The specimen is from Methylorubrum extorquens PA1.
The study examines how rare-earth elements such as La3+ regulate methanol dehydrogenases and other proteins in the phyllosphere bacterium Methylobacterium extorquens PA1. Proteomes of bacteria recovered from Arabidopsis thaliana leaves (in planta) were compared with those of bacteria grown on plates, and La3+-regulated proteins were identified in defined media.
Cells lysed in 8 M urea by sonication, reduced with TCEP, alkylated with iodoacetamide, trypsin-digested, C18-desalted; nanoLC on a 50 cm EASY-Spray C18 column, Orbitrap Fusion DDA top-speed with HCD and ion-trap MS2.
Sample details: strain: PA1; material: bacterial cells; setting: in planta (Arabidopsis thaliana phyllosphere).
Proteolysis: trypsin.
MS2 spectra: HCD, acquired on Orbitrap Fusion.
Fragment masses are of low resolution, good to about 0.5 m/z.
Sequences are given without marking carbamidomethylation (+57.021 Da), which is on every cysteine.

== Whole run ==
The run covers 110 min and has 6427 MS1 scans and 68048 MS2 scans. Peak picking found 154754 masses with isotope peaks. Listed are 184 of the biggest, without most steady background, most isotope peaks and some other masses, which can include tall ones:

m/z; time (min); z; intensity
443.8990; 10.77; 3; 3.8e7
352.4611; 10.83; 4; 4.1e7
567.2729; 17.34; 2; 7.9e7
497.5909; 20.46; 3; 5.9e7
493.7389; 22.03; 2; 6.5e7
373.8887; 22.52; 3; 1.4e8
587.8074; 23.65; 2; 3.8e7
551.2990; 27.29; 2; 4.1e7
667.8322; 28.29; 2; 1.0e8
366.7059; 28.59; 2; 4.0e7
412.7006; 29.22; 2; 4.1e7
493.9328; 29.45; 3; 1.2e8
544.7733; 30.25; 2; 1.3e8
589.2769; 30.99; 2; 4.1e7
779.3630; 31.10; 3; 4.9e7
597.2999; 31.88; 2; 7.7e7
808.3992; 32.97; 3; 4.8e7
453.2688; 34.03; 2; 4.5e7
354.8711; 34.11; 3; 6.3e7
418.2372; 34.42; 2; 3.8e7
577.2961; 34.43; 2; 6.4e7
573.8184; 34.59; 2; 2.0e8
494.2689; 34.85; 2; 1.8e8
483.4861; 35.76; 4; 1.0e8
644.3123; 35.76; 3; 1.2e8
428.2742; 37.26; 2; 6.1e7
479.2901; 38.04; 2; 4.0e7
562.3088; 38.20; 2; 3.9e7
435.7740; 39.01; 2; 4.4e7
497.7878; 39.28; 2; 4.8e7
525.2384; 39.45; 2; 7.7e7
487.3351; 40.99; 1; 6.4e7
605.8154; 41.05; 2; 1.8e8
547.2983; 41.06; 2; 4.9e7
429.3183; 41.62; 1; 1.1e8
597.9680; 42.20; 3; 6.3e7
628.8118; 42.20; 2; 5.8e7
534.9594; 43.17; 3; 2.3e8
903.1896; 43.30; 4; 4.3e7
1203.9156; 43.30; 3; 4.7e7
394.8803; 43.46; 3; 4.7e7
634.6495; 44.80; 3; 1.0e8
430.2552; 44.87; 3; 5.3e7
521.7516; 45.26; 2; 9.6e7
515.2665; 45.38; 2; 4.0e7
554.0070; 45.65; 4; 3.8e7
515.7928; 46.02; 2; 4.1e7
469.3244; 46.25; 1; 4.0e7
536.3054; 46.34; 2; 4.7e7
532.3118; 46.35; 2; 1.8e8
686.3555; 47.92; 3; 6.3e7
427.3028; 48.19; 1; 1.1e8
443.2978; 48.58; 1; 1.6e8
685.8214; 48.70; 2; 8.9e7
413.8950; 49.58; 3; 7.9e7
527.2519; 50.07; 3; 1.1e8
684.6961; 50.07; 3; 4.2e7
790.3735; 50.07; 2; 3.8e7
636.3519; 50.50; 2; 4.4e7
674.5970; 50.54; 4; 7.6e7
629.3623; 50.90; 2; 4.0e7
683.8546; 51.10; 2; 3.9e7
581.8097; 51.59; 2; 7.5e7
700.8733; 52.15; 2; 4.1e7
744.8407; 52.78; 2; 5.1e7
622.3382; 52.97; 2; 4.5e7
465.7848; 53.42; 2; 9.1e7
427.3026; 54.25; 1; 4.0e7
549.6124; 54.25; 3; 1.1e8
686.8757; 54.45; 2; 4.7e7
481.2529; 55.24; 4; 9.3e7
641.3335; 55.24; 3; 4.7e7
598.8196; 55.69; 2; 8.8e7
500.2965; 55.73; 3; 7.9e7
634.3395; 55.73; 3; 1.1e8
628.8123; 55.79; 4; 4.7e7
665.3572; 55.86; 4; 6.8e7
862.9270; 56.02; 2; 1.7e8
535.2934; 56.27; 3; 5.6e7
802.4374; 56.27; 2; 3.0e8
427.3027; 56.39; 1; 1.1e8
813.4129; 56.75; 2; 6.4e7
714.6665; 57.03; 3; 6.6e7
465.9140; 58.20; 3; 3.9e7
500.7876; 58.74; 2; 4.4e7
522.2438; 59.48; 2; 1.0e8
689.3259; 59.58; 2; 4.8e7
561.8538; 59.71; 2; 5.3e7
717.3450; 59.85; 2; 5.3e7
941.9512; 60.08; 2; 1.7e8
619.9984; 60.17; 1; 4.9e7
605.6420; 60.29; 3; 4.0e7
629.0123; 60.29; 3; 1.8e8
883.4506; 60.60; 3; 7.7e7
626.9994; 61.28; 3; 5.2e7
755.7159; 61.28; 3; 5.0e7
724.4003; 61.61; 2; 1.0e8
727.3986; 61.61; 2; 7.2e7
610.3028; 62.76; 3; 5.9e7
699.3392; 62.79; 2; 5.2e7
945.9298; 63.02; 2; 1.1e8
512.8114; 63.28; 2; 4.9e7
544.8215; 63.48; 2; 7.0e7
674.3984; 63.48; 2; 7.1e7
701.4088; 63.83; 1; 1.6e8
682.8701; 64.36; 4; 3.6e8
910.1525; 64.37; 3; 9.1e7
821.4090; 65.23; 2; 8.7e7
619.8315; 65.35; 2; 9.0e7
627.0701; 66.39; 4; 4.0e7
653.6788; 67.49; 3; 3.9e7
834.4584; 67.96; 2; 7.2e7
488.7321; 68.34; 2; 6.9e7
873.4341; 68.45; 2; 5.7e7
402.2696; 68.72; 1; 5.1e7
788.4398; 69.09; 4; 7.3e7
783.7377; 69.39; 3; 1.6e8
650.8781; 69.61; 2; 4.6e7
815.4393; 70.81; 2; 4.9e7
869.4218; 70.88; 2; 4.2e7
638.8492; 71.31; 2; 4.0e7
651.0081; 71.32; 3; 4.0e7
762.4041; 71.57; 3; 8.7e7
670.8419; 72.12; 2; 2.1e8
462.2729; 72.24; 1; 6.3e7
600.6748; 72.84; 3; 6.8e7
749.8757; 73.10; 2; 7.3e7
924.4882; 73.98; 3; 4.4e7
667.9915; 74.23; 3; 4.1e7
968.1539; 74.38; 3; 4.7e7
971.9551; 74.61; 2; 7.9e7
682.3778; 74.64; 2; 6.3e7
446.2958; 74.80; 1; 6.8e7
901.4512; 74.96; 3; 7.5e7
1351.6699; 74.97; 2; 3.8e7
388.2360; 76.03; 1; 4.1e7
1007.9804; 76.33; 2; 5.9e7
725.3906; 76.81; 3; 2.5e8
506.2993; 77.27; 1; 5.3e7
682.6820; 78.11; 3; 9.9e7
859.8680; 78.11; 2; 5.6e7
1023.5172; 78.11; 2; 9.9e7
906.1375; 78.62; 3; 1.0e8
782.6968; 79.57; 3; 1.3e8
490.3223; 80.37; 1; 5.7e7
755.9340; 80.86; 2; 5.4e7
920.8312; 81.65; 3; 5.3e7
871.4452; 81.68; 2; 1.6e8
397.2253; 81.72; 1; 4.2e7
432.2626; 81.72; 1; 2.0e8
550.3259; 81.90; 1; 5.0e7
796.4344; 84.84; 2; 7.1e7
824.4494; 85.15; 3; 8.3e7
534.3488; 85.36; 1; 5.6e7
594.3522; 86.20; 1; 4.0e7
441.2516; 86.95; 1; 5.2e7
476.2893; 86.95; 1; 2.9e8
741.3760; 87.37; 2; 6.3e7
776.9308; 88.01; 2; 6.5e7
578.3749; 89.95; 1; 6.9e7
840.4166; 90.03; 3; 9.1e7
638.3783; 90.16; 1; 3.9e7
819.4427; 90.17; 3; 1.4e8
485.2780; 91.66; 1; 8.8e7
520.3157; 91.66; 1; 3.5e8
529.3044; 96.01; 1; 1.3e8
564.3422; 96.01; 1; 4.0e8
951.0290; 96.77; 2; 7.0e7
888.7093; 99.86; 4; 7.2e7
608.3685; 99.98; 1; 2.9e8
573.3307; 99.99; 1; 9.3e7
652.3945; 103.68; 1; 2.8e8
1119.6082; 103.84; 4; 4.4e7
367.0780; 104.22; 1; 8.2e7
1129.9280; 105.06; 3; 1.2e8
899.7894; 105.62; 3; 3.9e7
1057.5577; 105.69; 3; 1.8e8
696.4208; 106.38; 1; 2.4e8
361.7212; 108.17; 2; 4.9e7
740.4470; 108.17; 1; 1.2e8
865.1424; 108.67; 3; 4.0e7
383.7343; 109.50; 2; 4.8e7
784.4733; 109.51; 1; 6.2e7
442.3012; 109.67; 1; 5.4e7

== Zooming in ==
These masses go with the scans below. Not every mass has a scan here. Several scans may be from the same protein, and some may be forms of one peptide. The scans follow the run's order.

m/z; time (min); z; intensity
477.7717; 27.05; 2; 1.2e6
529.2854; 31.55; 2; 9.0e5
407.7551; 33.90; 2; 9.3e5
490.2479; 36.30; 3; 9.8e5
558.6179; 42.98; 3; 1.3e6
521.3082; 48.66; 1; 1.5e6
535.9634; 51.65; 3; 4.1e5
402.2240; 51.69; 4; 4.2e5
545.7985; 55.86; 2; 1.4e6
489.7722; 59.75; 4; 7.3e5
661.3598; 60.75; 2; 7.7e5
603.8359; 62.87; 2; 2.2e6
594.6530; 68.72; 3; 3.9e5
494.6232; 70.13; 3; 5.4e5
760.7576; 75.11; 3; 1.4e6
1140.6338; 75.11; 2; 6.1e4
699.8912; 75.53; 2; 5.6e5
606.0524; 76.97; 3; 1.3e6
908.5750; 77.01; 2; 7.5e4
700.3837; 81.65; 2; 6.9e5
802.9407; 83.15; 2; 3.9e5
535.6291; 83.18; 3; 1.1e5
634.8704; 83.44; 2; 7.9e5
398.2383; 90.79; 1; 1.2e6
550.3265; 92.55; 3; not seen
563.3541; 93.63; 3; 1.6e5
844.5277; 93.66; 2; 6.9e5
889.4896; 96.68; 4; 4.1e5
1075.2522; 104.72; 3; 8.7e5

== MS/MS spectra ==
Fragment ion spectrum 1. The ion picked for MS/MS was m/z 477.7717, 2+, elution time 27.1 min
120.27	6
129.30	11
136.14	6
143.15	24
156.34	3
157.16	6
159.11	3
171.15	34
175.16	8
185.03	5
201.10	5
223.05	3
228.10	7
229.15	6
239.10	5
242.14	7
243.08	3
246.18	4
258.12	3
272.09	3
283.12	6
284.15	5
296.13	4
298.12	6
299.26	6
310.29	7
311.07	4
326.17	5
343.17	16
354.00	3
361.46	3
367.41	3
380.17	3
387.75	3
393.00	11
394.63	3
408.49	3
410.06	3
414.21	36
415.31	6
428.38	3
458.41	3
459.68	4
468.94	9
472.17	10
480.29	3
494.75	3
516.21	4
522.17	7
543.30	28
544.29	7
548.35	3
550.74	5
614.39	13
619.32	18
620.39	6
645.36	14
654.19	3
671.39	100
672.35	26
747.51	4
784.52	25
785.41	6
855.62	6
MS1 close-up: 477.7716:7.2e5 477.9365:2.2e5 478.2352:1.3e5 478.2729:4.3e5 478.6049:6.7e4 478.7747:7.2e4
Fragment ions:
175.16: y1 +R
246.18: y2 +A
343.17: y3 +P
414.21: y4 +A
543.30: y5 +E
614.39: y6 +A
671.39: y7 +G
784.52: y8 +I
393.00: y8++
171.15: b2 +VA
157.16: y1-H2O
326.17: y3-NH3
143.15: a2
468.94: parent-H2O++
415.31: y4 isotope
544.29: y5 isotope
672.35: y7 isotope
785.41: y8 isotope
Call: VAIGAEAPAR
Confidence in the match: 99%
Other possibilities: none close
Protein: Alpha-2-macroglobulin family protein (KEC54_08140, A0AAX3WL24, Methylorubrum extorquens)

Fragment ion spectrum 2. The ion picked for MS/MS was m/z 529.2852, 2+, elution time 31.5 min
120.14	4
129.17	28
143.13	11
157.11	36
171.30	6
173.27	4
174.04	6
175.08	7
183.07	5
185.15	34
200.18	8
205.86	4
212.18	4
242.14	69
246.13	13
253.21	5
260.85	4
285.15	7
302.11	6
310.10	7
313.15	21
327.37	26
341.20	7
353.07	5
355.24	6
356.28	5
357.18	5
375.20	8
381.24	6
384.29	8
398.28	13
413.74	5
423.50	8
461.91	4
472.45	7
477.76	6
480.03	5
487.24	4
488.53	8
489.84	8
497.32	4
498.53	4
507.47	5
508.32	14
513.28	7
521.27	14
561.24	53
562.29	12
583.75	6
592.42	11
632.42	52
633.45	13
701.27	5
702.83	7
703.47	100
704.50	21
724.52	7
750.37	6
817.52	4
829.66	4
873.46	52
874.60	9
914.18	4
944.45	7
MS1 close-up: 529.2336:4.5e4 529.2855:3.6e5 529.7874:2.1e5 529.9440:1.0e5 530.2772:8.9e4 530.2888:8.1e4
Fragment ions:
175.08: y1 +R
246.13: y2 +A
375.20: y3 +E
561.24: y5 +GE
632.42: y6 +A
703.47: y7 +A
873.46: y9 +GL
944.45: y10 +A
185.15: b2 +LA
242.14: b3 +G
355.24: b4 +L
497.32: b6 +AA
357.18: y3-H2O
487.24: y4-NH3
157.11: a2
327.37: a4
398.28: a5
521.27: parent-NH3++
562.29: y5 isotope
633.45: y6 isotope
704.50: y7 isotope
874.60: y9 isotope
Call: LAGLAAGEEAR
Confidence in the match: 99%
Other possibilities: none close
Protein: Alpha-2-macroglobulin family protein (KEC54_08140, A0AAX3WL24, Methylorubrum extorquens)

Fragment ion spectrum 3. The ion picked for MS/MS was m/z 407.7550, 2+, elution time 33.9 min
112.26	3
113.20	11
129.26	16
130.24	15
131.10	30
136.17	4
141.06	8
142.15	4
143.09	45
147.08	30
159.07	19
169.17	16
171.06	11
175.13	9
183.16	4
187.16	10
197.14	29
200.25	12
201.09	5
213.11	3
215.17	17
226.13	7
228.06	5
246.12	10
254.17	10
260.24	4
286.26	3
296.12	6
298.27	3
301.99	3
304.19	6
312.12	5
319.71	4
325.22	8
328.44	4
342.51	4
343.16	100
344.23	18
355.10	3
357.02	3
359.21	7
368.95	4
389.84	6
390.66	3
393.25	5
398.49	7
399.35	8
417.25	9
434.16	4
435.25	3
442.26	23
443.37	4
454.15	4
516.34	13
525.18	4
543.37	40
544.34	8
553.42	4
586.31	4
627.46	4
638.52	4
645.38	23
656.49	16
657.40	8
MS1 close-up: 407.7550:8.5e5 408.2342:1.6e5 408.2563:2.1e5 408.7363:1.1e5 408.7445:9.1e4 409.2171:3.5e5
Fragment ions:
147.08: y1 +K
246.12: y2 +V
343.16: y3 +P
442.26: y4 +V
543.37: y5 +T
656.49: y6 +L
159.07: b2 +GT
325.22: y3-H2O
141.06: b2-H2O
254.17: b3-H2O
355.10: b4-H2O
454.15: b5-H2O
131.10: a2
443.37: y4 isotope
544.34: y5 isotope
657.40: y6 isotope
Call: GTLTVPVK
Confidence in the match: 99%
Other possibilities: none close
Protein: Alpha-2-macroglobulin family protein (KEC54_08140, A0AAX3WL24, Methylorubrum extorquens)

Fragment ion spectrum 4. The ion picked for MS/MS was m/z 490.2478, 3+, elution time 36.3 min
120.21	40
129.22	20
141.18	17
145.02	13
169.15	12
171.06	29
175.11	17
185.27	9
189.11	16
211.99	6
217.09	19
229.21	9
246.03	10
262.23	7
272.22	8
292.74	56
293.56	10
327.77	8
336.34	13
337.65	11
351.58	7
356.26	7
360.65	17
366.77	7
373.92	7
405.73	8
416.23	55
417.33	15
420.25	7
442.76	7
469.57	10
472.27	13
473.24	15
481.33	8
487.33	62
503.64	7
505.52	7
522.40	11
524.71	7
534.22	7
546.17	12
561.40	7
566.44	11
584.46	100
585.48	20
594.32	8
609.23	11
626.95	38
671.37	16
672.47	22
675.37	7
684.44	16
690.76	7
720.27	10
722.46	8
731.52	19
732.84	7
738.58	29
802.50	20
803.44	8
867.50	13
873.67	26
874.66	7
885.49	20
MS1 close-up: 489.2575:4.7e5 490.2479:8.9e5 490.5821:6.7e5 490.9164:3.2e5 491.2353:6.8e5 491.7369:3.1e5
Fragment ions:
175.11: y1 +R
416.23: y4 +GLA
487.33: y5 +A
584.46: y6 +P
292.74: y6++
731.52: y7 +F
802.50: y8 +A
873.67: y9 +A
626.95: y13++
684.44: y14++ +D
217.09: b2 +TD
885.49: b9
229.21: y2-NH3
566.44: y6-H2O
675.37: y14-H2O++
189.11: a2
120.21: immonium F
417.33: y4 isotope
585.48: y6 isotope
803.44: y8 isotope
874.66: y9 isotope
Call: TDGQGHAAFPAGLAR
Confidence in the match: 99%
Other possibilities: none close
Protein: Alpha-2-macroglobulin family protein (KEC54_08140, A0AAX3WL24, Methylorubrum extorquens)

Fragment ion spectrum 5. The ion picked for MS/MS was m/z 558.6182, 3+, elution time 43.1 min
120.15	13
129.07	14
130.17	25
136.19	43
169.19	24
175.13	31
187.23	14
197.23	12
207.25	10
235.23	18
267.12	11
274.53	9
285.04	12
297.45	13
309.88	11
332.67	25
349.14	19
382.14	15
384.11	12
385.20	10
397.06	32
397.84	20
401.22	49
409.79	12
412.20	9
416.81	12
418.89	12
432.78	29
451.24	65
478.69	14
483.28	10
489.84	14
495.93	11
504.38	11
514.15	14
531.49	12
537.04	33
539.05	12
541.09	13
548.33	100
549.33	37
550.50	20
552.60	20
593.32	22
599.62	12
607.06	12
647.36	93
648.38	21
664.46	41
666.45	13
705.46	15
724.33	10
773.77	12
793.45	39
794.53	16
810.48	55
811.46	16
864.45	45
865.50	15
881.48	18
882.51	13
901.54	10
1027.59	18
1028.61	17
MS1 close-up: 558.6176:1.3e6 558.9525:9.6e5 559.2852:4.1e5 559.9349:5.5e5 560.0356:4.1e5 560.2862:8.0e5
Fragment ions:
175.13: y1 +R
401.22: y3 +PE
548.33: y4 +F
647.36: y5 +V
810.48: y6 +Y
881.48: y7 +A
593.32: b7
297.45: b7++
664.46: b8 +A
332.67: b8++
793.45: b9 +E
397.06: b9++
864.45: b10 +A
432.78: b10++
1027.59: b11 +Y
552.60: parent-H2O+++
120.15: immonium F
136.19: immonium Y
549.33: y4 isotope
648.38: y5 isotope
794.53: b9 isotope
811.46: y6 isotope
865.50: b10 isotope
882.51: y7 isotope
Call: GRPAPGGAEAYVFPER
Confidence in the match: 99%
Other possibilities: none close
Protein: Alpha-2-macroglobulin family protein (KEC54_08140, A0AAX3WL24, Methylorubrum extorquens)

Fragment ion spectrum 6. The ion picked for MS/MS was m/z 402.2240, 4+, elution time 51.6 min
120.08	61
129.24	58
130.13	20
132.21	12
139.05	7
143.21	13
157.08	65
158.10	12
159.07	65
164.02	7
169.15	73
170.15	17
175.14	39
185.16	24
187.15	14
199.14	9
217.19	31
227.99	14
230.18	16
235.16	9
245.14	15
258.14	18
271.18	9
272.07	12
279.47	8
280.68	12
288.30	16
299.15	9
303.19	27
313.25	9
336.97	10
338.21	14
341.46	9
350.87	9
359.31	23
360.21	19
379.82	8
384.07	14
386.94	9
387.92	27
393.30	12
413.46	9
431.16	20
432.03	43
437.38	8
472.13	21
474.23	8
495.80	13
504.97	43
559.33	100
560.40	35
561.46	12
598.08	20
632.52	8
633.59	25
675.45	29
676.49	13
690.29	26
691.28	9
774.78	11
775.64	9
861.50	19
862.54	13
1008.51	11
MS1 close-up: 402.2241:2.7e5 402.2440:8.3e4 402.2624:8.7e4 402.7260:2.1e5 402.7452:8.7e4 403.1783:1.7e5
Fragment ions:
175.14: y1 +R
303.19: y2 +K
560.40: y4 +KE
280.68: y4++
675.45: y5 +D
338.21: y5++
387.92: y6++ +V
861.50: y7 +S
431.16: y7++
1008.51: y8 +F
504.97: y8++
598.08: y9++ +W
633.59: y10++ +A
185.16: b2 +AL
313.25: a4
157.08: y1-H2O or a2
120.08: immonium F
159.07: immonium W
561.46: y4 isotope
676.49: y5 isotope
862.54: y7 isotope
Call: ALGVAWFSVDKEKR
Confidence in the match: 99%
Other possibilities: none close
Protein: Alpha-2-macroglobulin family protein (KEC54_08140, A0AAX3WL24, Methylorubrum extorquens)

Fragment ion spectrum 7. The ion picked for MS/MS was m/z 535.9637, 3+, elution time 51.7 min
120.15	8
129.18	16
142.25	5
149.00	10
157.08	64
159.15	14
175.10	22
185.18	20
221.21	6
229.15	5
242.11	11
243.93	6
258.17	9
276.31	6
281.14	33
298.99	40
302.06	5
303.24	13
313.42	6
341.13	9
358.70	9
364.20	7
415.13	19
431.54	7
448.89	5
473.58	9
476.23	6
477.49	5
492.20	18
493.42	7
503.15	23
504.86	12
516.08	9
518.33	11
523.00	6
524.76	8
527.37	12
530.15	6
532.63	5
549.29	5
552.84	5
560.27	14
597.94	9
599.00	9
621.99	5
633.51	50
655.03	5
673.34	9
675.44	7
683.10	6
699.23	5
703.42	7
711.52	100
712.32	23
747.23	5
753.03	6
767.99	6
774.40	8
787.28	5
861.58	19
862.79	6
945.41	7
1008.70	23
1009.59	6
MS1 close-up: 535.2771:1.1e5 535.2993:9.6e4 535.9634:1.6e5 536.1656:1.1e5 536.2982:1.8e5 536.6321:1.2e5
Same neutral mass as scan 6, at another charge and at about the same time. Recurring here: scan 6's y4++, y5, y7, y7++, y8, y8++, y9++ and y10++.
Fragment ions:
175.10: y1 +R
303.24: y2 +K
560.27: y4 +KE
281.14: y4++
675.44: y5 +D
774.40: y6 +V
861.58: y7 +S
431.54: y7++
1008.70: y8 +F
504.86: y8++
597.94: y9++ +W
633.51: y10++ +A
683.10: y11++ +V
711.52: y12++ +G
767.99: y13++ +L
185.18: b2 +AL
242.11: b3 +G
341.13: b4 +V
415.13: y3-NH3
157.08: a2 or y1-H2O
530.15: parent-H2O+++
120.15: immonium F
159.15: immonium W
1009.59: y8 isotope
Call: ALGVAWFSVDKEKR
Confidence in the match: 99%
Other possibilities: none close
Protein: Alpha-2-macroglobulin family protein (KEC54_08140, A0AAX3WL24, Methylorubrum extorquens)

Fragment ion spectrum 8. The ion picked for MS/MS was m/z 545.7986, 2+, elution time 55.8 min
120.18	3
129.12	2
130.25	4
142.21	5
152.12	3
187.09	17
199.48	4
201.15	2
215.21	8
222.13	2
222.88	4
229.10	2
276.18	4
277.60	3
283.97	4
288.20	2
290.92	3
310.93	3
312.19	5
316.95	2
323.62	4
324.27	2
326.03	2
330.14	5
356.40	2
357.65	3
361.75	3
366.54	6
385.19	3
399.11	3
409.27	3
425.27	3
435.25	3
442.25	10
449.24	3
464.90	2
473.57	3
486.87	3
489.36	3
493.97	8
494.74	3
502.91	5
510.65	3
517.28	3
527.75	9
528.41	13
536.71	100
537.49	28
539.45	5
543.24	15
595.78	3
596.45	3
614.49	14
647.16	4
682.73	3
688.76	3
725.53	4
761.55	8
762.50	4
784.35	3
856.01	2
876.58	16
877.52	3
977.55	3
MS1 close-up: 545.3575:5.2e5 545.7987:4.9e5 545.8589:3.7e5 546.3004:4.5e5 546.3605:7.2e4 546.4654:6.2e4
Fragment ions:
442.25: y4
543.24: y5 +T
614.49: y6 +A
761.55: y7 +F
876.58: y8 +D
977.55: y9 +T
215.21: b2 +LT
330.14: b3 +D
425.27: y4-NH3
596.45: y6-H2O
312.19: b3-H2O
187.09: a2
449.24: a4
536.71: parent-H2O++
120.18: immonium F
762.50: y7 isotope
877.52: y8 isotope
Call: LTDFATPLGR
Confidence in the match: 99%
Other possibilities: none close
Protein: Alpha-2-macroglobulin family protein (KEC54_08140, A0AAX3WL24, Methylorubrum extorquens)

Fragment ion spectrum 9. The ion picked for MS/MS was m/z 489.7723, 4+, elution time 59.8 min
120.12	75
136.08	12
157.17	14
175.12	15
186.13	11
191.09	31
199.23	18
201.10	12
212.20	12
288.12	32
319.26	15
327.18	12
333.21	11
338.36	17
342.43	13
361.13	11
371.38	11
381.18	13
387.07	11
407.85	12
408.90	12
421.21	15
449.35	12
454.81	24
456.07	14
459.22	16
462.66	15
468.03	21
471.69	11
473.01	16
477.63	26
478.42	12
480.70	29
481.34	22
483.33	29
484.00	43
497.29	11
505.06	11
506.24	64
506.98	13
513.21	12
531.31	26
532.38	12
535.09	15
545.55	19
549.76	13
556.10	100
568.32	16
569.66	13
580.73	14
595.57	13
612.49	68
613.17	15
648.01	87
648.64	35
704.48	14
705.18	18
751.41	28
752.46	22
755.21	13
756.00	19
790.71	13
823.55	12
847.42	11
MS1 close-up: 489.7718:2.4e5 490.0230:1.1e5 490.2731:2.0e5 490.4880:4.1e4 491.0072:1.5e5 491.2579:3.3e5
Fragment ions:
175.12: y1 +R
288.12: y2 +I
506.24: y8++
556.10: y9++ +V
612.49: y10++ +I
648.01: y11++ +A
704.48: y12++ +L
755.21: y13++ +T
790.71: y14++ +A
201.10: b2-H2O
531.31: b6-H2O
191.09: a2
120.12: immonium F
532.38: b6-H2O isotope
Call: FAGTATLAIVSDRVHEIR
Confidence in the match: 99%
Other possibilities: none close
Protein: Alpha-2-macroglobulin family protein (KEC54_08140, A0AAX3WL24, Methylorubrum extorquens)

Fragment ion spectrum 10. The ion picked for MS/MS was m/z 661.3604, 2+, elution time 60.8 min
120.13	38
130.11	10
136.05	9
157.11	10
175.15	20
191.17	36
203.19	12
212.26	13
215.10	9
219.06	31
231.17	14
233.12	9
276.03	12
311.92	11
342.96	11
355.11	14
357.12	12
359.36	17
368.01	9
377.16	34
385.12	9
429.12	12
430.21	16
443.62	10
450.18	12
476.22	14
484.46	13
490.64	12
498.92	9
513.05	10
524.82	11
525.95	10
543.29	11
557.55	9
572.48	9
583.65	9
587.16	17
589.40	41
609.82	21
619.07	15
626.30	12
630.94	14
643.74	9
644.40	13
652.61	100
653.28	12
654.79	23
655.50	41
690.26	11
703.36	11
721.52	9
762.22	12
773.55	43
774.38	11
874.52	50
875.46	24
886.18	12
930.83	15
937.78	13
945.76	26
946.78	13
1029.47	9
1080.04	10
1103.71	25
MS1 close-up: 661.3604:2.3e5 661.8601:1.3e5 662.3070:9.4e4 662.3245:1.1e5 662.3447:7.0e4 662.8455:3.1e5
Fragment ions:
175.15: y1 +R
476.22: y4 +VSD
589.40: y5 +I
773.55: y7 +LA
874.52: y8 +T
1103.71: y11 +GTA
219.06: b2 +FA
276.03: b3 +G
157.11: y1-H2O
430.21: b5-H2O
644.40: b7-H2O
191.17: a2
377.16: y3 or b4
945.76: y9 or b10
652.61: parent-H2O++
774.38: y7 isotope
875.46: y8 isotope
Call: FAGTATLAIVSDR
Confidence in the match: 99%
Other possibilities: none close
Protein: Alpha-2-macroglobulin family protein (KEC54_08140, A0AAX3WL24, Methylorubrum extorquens)

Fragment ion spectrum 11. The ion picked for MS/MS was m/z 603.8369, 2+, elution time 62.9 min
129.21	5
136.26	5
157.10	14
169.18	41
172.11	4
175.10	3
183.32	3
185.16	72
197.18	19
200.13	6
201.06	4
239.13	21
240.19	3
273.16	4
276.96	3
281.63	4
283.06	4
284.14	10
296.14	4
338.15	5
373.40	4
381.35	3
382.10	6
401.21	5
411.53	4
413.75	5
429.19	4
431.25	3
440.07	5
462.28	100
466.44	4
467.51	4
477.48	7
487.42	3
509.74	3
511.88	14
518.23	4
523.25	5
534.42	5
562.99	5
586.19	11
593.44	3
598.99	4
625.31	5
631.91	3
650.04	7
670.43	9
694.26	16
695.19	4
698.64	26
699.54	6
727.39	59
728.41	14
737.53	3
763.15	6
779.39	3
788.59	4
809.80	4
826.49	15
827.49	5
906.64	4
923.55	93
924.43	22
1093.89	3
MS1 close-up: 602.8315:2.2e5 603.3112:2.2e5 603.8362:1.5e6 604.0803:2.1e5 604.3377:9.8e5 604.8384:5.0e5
Fragment ions:
175.10: y1 +R
338.15: y2 +Y
523.25: y4 +GQ
670.43: y5 +F
727.39: y6 +G
826.49: y7 +V
413.75: y7++
923.55: y8 +P
462.28: y8++
511.88: y9++ +V
185.16: b2 +IA
284.14: b3 +V
381.35: b4 +P
157.10: y1-H2O or a2
728.41: y6 isotope
827.49: y7 isotope
924.43: y8 isotope
Call: IAVPVGFGQYR
Confidence in the match: 99%
Other possibilities: none close
Protein: Alpha-2-macroglobulin family protein (KEC54_08140, A0AAX3WL24, Methylorubrum extorquens)

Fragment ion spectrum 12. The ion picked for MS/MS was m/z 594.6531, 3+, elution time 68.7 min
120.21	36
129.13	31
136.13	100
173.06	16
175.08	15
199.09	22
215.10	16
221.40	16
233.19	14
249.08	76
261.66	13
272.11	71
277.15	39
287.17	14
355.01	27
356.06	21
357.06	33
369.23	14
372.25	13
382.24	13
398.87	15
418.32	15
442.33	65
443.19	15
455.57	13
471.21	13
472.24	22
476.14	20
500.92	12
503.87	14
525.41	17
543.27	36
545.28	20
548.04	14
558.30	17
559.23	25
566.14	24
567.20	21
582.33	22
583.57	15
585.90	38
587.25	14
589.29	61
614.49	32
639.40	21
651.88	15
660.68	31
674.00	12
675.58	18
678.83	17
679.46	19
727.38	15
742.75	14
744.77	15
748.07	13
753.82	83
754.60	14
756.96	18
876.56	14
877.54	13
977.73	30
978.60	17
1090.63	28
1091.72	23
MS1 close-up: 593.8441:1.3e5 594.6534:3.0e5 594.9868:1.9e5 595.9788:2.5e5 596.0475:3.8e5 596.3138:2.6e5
Relative to scan 8, the neutral mass is about 691.35 Da heavier. The peaks in common include scan 8's y4, y5, y6, y8 and y9.
Fragment ions:
175.08: y1 +R
442.33: y4 +PLG
543.27: y5 +T
272.11: y5++
614.49: y6 +A
876.56: y8 +DF
977.73: y9 +T
1090.63: y10 +L
660.68: y12++ +TK
753.82: y14++ +AD
277.15: b2 +YL
215.10: y2-NH3
525.41: y5-H2O
249.08: a2
120.21: immonium F
136.13: immonium Y
443.19: y4 isotope
978.60: y9 isotope
1091.72: y10 isotope
Call: YLADTKLTDFATPLGR
Confidence in the match: 99%
Other possibilities: none close
Protein: Alpha-2-macroglobulin family protein (KEC54_08140, A0AAX3WL24, Methylorubrum extorquens)

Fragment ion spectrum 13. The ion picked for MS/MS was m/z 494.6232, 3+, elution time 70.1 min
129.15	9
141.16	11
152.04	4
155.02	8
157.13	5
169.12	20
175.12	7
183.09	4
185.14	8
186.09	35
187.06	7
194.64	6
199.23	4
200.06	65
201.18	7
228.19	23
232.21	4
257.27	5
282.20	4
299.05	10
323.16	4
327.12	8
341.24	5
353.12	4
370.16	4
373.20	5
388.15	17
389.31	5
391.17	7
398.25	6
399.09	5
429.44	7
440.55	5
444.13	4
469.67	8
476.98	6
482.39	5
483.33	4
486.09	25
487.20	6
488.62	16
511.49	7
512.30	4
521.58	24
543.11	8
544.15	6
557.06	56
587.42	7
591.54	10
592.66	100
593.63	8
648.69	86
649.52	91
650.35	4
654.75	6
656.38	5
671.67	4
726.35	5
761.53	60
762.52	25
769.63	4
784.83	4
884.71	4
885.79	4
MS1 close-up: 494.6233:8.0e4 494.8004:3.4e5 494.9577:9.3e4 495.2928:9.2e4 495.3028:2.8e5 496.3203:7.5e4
Fragment ions:
175.12: y1 +R
232.21: y2 +G
388.15: y3 +R
521.58: y10++
557.06: y11++ +A
592.66: y12++ +A
648.69: y13++ +L
186.09: b2 +GQ
299.05: b3 +L
169.12: b2-NH3
353.12: b4-NH3
486.09: y9++ or y4-NH3
488.62: parent-H2O+++
389.31: y3 isotope
Call: GQLAAALALLGDRGR
Confidence in the match: 99%
Other possibilities: none close
Protein: Alpha-2-macroglobulin family protein (KEC54_08140, A0AAX3WL24, Methylorubrum extorquens)

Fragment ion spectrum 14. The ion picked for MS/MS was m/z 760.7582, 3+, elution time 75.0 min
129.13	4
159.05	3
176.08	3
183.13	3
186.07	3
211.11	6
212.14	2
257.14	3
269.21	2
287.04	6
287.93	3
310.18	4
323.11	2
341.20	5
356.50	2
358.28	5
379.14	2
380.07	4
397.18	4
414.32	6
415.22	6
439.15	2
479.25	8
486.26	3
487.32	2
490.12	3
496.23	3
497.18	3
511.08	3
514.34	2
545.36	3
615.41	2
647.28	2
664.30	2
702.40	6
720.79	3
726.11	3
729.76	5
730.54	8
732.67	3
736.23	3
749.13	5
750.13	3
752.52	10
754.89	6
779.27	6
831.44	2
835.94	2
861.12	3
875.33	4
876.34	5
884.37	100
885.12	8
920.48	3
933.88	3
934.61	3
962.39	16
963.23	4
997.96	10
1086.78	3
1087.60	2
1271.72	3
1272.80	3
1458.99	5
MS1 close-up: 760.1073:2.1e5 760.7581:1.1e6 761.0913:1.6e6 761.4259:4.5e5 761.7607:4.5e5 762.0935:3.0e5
Fragment ions:
615.41: y5
730.54: y6 +D
1086.78: y9 +DKL
1271.72: y11 +NA
779.27: y14++ +VSV
884.37: y16++ +PL
933.88: y17++ +V
962.39: y18++ +G
997.96: y19++ +A
159.05: b2 +TG
287.04: b3 +Q
358.28: b4 +A
514.34: b6 +GV
269.21: b3-H2O
341.20: b4-NH3
397.18: b5-H2O
Call: TGQAGVPLVSVNADKLDVEVLR
Confidence in the match: 99%
Other possibilities: none close
Protein: Alpha-2-macroglobulin family protein (KEC54_08140, A0AAX3WL24, Methylorubrum extorquens)

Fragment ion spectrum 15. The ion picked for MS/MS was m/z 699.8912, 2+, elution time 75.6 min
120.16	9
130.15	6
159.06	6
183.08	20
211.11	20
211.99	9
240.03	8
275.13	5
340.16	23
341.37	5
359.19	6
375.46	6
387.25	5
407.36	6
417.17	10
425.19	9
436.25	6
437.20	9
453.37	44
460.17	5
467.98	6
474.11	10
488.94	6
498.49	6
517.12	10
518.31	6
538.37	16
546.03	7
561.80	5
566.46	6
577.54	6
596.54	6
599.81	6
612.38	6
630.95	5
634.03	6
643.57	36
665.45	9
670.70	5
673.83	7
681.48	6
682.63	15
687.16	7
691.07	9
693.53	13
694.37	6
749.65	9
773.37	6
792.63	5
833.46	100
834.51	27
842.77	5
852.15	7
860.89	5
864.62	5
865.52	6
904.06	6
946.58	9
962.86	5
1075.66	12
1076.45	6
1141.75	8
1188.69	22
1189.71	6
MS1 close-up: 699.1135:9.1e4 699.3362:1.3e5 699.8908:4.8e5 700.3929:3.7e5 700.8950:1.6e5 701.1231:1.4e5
Fragment ions:
518.31: y5
665.45: y6 +F
833.46: y8 +PA
417.17: y8++
946.58: y9 +L
474.11: y9++
1075.66: y10 +E
1188.69: y11 +L
643.57: y12++ +P
211.11: b2 +IP
453.37: b4 +LE
566.46: b5 +L
387.25: y4-NH3
183.08: a2
425.19: a4
538.37: a5 or y10++
691.07: parent-H2O++
120.16: immonium F
834.51: y8 isotope
1189.71: y11 isotope
Call: IPLELPAFNGTAR
Confidence in the match: 99%
Other possibilities: none close
Protein: Alpha-2-macroglobulin family protein (KEC54_08140, A0AAX3WL24, Methylorubrum extorquens)

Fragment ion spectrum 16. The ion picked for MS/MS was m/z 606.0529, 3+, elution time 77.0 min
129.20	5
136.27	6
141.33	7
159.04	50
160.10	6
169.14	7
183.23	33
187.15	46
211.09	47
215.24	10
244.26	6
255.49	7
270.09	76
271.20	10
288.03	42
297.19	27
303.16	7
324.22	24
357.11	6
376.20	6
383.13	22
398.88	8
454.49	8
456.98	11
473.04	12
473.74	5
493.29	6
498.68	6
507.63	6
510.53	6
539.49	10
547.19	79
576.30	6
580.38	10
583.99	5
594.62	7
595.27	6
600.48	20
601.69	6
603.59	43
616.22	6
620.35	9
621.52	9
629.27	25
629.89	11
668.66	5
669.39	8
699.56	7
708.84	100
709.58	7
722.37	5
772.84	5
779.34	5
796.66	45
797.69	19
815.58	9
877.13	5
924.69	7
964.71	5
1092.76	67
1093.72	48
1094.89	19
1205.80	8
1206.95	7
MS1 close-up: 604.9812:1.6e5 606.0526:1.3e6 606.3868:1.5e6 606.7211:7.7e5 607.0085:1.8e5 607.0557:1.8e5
Fragment ions:
244.26: y4++
600.48: y5 +L
699.56: y6 +V
796.66: y7 +P
398.88: y7++
924.69: y8 +Q
1092.76: y10 +PA
547.19: y10++
1205.80: y11 +L
603.59: y11++
708.84: y13++ +PI
473.04: y13+++
815.58: y15++ +TL
187.15: b2 +SV
129.20: y1-H2O
169.14: b2-H2O
159.04: a2
797.69: y7 isotope
1093.72: y10 isotope
1206.95: y11 isotope
Call: SVTLPILPAQPVLAIRK
Confidence in the match: 99%
Other possibilities: none close
Protein: Alpha-2-macroglobulin family protein (KEC54_08140, A0AAX3WL24, Methylorubrum extorquens)

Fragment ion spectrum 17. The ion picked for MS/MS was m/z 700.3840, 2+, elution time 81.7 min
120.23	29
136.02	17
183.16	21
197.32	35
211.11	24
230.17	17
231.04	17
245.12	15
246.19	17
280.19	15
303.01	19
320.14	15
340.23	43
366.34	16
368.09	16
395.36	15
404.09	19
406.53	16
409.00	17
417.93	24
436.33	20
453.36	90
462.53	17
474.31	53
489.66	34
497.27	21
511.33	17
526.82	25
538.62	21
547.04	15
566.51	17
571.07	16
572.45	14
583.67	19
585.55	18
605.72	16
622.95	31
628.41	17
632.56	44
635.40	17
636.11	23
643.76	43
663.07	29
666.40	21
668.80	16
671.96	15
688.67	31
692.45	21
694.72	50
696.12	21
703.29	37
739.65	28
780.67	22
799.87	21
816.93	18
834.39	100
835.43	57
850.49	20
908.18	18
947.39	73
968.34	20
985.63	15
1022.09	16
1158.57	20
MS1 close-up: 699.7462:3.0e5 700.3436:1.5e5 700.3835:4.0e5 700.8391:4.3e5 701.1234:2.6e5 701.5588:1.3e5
Relative to scan 15, this peptide measures about 0.99 Da heavier. Shared peaks include scan 15's b2, b4, b5, y9++ and y12++.
Fragment ions:
246.19: y2 +AR
404.09: y4 +GT
666.40: y6 +FN[Deamidated]
834.39: y8 +PA
417.93: y8++
947.39: y9 +L
474.31: y9++
643.76: y12++ +PLE
211.11: b2 +IP
453.36: b4 +LE
566.51: b5 +L
183.16: a2
120.23: immonium F
835.43: y8 isotope
Call: IPLELPAFN[Deamidated]GTAR
Confidence in the match: 95%
Other possibilities: none close
Protein: Alpha-2-macroglobulin family protein (KEC54_08140, A0AAX3WL24, Methylorubrum extorquens)

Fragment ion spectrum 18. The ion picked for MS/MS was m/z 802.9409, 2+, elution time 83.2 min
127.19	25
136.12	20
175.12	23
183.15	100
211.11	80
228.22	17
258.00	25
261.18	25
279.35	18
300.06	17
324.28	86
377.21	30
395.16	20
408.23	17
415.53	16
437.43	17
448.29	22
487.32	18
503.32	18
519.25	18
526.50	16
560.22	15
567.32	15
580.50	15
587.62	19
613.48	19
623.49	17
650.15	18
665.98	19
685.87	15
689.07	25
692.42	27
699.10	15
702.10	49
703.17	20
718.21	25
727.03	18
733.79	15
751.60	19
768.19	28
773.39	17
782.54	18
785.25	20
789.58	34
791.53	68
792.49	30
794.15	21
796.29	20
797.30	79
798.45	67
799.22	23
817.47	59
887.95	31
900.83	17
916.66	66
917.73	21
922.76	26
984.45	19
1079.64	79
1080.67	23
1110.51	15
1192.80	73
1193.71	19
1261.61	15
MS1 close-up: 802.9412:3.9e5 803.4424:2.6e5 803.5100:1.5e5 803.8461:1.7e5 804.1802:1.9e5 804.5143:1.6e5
Fragment ions:
377.21: y3 +TEK
448.29: y4 +A
519.25: y5 +A
817.47: y8 +NAL
916.66: y9 +V
1079.64: y10 +Y
1192.80: y11 +L
702.10: y13++ +PL
300.06: b3 +AMP
526.50: b5 +LL
395.16: b4-H2O
175.12: a2
794.15: parent-H2O++
136.12: immonium Y
917.73: y9 isotope
1080.67: y10 isotope
1193.71: y11 isotope
Call: AMPLLYVNALAATEK
Confidence in the match: 99%
Other possibilities: none close
Protein: Alpha-2-macroglobulin family protein (KEC54_08140, A0AAX3WL24, Methylorubrum extorquens)

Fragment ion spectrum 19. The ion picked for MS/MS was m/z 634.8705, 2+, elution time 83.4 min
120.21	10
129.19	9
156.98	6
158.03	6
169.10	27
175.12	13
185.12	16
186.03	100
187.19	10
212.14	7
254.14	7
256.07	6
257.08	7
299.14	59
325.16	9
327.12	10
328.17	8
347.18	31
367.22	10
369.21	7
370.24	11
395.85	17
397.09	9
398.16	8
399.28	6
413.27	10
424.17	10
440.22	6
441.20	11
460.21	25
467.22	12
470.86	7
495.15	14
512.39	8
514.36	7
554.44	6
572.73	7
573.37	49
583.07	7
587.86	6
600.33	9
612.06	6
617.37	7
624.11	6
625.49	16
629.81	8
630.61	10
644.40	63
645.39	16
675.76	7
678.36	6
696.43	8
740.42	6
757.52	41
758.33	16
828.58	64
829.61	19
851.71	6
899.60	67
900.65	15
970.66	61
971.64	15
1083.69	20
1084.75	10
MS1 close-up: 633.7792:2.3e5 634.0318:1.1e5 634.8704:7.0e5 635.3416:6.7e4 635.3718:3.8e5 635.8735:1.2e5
Against scan 13, the neutral mass is about 213.12 Da lighter. Shared peaks include that scan's b2, b3 and y1.
Fragment ions:
175.12: y1 +R
347.18: y3 +GD
460.21: y4 +L
573.37: y5 +L
644.40: y6 +A
757.52: y7 +L
828.58: y8 +A
899.60: y9 +A
970.66: y10 +A
1083.69: y11 +L
186.03: b2 +GQ
299.14: b3 +L
370.24: b4 +A
441.20: b5 +A
512.39: b6 +A
625.49: b7 +L
696.43: b8 +A
740.42: y7-NH3
169.10: b2-NH3
424.17: b5-NH3
678.36: b8-H2O
413.27: a5
645.39: y6 isotope
758.33: y7 isotope
829.61: y8 isotope
900.65: y9 isotope
971.64: y10 isotope
1084.75: y11 isotope
Call: GQLAAALALLGDR
Confidence in the match: 99%
Other possibilities: none close
Protein: Alpha-2-macroglobulin family protein (KEC54_08140, A0AAX3WL24, Methylorubrum extorquens)

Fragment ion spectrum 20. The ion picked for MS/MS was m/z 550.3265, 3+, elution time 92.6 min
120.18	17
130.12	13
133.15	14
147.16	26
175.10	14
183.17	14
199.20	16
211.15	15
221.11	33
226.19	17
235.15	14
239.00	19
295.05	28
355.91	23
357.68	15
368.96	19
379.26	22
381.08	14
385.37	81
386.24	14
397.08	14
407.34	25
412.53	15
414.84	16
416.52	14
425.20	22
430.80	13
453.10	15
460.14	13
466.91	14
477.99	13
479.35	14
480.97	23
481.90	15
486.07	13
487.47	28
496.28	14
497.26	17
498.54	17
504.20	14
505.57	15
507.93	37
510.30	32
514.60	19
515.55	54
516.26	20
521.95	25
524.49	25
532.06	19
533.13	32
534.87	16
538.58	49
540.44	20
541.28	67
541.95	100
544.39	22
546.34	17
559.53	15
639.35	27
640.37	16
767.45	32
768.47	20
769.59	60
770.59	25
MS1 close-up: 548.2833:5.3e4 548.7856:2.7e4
Fragment ions:
147.16: y1 +K
559.53: y5
769.59: y7 +PL
385.37: y7++
639.35: b7
355.91: b8++ +A
767.45: b9 or y16++
770.59: y7 isotope
Call: DPQGAAVAGLPLTLVVK
Confidence in the match: 90%
Other possibilities: none close
Protein: Alpha-2-macroglobulin family protein (KEC54_08140, A0AAX3WL24, Methylorubrum extorquens)

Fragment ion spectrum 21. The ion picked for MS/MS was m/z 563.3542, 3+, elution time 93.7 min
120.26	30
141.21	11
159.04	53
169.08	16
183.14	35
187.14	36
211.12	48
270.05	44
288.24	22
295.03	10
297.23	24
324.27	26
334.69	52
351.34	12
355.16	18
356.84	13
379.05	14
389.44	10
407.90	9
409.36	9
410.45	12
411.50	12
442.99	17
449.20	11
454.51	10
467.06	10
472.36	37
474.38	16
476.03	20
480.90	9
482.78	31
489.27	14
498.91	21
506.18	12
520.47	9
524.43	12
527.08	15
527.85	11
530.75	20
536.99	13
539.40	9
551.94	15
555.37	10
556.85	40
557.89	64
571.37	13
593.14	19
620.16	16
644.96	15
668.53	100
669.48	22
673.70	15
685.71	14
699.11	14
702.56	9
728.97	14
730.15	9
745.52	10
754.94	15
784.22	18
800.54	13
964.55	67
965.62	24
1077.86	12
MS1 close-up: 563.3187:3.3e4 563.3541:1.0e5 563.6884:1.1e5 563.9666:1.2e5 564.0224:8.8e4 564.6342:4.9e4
Compared with scan 16, this peptide measures about 128.10 Da lighter. Shared peaks include scan 16's b2. Moved by the same mass, divided by the ion's charge: scan 16's y5 to 472.36 (y4 here), y6 to 571.37 (y5 here), y7 to 668.53 (y6 here), y7++ to 334.69 (y6++ here), y10 to 964.55 (y9 here).
Fragment ions:
288.24: y2 +IR
472.36: y4 +LA
571.37: y5 +V
668.53: y6 +P
334.69: y6++
964.55: y9 +PAQ
482.78: y9++
539.40: y10++ +L
187.14: b2 +SV
411.50: b8++
169.08: b2-H2O
159.04: a2
669.48: y6 isotope
965.62: y9 isotope
Call: SVTLPILPAQPVLAIR
Confidence in the match: 99%
Other possibilities: none close
Protein: Alpha-2-macroglobulin family protein (KEC54_08140, A0AAX3WL24, Methylorubrum extorquens)

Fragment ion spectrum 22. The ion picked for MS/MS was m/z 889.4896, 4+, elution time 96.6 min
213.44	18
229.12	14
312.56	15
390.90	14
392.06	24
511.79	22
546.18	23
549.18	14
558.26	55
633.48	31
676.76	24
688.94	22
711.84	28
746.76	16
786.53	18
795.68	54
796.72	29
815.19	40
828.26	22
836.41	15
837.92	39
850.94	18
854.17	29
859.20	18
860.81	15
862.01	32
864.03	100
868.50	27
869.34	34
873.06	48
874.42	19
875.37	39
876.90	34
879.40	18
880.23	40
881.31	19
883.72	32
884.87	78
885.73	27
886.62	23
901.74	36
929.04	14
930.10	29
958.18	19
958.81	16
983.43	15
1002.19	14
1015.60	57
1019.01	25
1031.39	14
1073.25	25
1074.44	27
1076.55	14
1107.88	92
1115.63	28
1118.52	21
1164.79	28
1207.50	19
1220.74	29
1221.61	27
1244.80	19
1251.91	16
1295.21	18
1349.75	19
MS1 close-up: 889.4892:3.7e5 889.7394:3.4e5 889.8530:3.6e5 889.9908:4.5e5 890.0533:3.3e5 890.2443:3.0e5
Fragment ions:
546.18: y5
633.48: y6 +S
1115.63: y12
558.26: y12++
983.43: y20++
795.68: b15++
901.74: b17++ +PD
958.18: b18++ +L
1107.88: b21++ +LAD
1220.74: b23++ +IL
Call: RNVRPLEPGAGLDLTPDLLADILPGTGAVSVSANR
Confidence in the match: 90%
Other possibilities: none close
Protein: Alpha-2-macroglobulin family protein (KEC54_08140, A0AAX3WL24, Methylorubrum extorquens)

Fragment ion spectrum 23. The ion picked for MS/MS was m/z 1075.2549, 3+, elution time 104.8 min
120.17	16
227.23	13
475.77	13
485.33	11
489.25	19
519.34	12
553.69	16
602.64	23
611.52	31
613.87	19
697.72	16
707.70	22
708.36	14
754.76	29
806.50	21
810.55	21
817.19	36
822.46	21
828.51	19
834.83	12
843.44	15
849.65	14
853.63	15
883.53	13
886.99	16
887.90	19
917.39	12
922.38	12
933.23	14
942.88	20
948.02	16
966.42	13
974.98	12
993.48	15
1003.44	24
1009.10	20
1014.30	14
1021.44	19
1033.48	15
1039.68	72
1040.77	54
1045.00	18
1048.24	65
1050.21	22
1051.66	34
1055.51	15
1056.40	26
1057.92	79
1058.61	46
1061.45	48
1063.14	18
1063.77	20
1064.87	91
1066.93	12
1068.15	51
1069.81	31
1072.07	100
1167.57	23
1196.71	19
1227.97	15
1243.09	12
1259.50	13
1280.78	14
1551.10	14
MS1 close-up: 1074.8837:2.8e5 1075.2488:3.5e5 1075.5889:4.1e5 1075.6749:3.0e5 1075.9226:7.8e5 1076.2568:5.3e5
Fragment ions:
489.25: y4
602.64: y5 +L
843.44: y8 +AAV
1039.68: y10 +PV
1167.57: y11 +Q
1280.78: y12 +L
834.83: y16++
1072.07: y21++
810.55: b8
822.46: b17++
922.38: b19++ +QA
1063.14: y21-H2O++
485.33: a5
853.63: a9
120.17: immonium F
1040.77: y10 isotope
Call: LRDGAALLALSAEAGFSQATLQPVAAVLGQER
Confidence in the match: 90%
Other possibilities: none close
Protein: Alpha-2-macroglobulin family protein (KEC54_08140, A0AAX3WL24, Methylorubrum extorquens)

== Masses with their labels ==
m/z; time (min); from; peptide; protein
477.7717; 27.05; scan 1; VAIGAEAPAR; Alpha-2-macroglobulin family protein (A0AAX3WL24)
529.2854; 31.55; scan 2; LAGLAAGEEAR; Alpha-2-macroglobulin family protein (A0AAX3WL24)
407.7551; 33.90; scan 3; GTLTVPVK; Alpha-2-macroglobulin family protein (A0AAX3WL24)
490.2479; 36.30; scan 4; TDGQGHAAFPAGLAR; Alpha-2-macroglobulin family protein (A0AAX3WL24)
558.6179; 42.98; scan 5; GRPAPGGAEAYVFPER; Alpha-2-macroglobulin family protein (A0AAX3WL24)
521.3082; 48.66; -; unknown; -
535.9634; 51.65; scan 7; ALGVAWFSVDKEKR; Alpha-2-macroglobulin family protein (A0AAX3WL24)
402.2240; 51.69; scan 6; ALGVAWFSVDKEKR; Alpha-2-macroglobulin family protein (A0AAX3WL24)
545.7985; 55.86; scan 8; LTDFATPLGR; Alpha-2-macroglobulin family protein (A0AAX3WL24)
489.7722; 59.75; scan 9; FAGTATLAIVSDRVHEIR; Alpha-2-macroglobulin family protein (A0AAX3WL24)
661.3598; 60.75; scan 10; FAGTATLAIVSDR; Alpha-2-macroglobulin family protein (A0AAX3WL24)
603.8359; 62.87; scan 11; IAVPVGFGQYR; Alpha-2-macroglobulin family protein (A0AAX3WL24)
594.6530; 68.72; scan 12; YLADTKLTDFATPLGR; Alpha-2-macroglobulin family protein (A0AAX3WL24)
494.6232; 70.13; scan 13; GQLAAALALLGDRGR; Alpha-2-macroglobulin family protein (A0AAX3WL24)
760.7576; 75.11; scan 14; TGQAGVPLVSVNADKLDVEVLR; Alpha-2-macroglobulin family protein (A0AAX3WL24)
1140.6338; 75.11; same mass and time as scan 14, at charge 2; TGQAGVPLVSVNADKLDVEVLR; Alpha-2-macroglobulin family protein (A0AAX3WL24)
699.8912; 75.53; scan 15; IPLELPAFNGTAR; Alpha-2-macroglobulin family protein (A0AAX3WL24)
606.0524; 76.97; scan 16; SVTLPILPAQPVLAIRK; Alpha-2-macroglobulin family protein (A0AAX3WL24)
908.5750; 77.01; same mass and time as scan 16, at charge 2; SVTLPILPAQPVLAIRK; Alpha-2-macroglobulin family protein (A0AAX3WL24)
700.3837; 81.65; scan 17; IPLELPAFN[Deamidated]GTAR; Alpha-2-macroglobulin family protein (A0AAX3WL24)
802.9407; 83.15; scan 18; AMPLLYVNALAATEK; Alpha-2-macroglobulin family protein (A0AAX3WL24)
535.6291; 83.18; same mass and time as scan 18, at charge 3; AMPLLYVNALAATEK; Alpha-2-macroglobulin family protein (A0AAX3WL24)
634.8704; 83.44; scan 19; GQLAAALALLGDR; Alpha-2-macroglobulin family protein (A0AAX3WL24)
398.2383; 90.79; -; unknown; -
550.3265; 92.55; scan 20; DPQGAAVAGLPLTLVVK; Alpha-2-macroglobulin family protein (A0AAX3WL24)
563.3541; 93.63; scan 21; SVTLPILPAQPVLAIR; Alpha-2-macroglobulin family protein (A0AAX3WL24)
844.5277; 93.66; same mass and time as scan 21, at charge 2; SVTLPILPAQPVLAIR; Alpha-2-macroglobulin family protein (A0AAX3WL24)
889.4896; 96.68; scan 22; RNVRPLEPGAGLDLTPDLLADILPGTGAVSVSANR; Alpha-2-macroglobulin family protein (A0AAX3WL24)
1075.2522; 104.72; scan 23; LRDGAALLALSAEAGFSQATLQPVAAVLGQER; Alpha-2-macroglobulin family protein (A0AAX3WL24)

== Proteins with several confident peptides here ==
- Scans 1, 2, 3, 4, 5, 6, 7, 8, 9, 10, 11, 12, 13, 14, 15, 16, 17, 18, 19, 20, 21, 22 and 23: 21 peptides of Alpha-2-macroglobulin family protein (KEC54_08140, A0AAX3WL24, Methylorubrum extorquens). These scans cover residues 314-335, 481-495, 532-547, 564-580, 761-777, 844-864, 920-937, 981-994, 1010-1028, 1119-1131, 1263-1297, 1325-1339, 1447-1477 and 1506-1537 of its 1768 residues.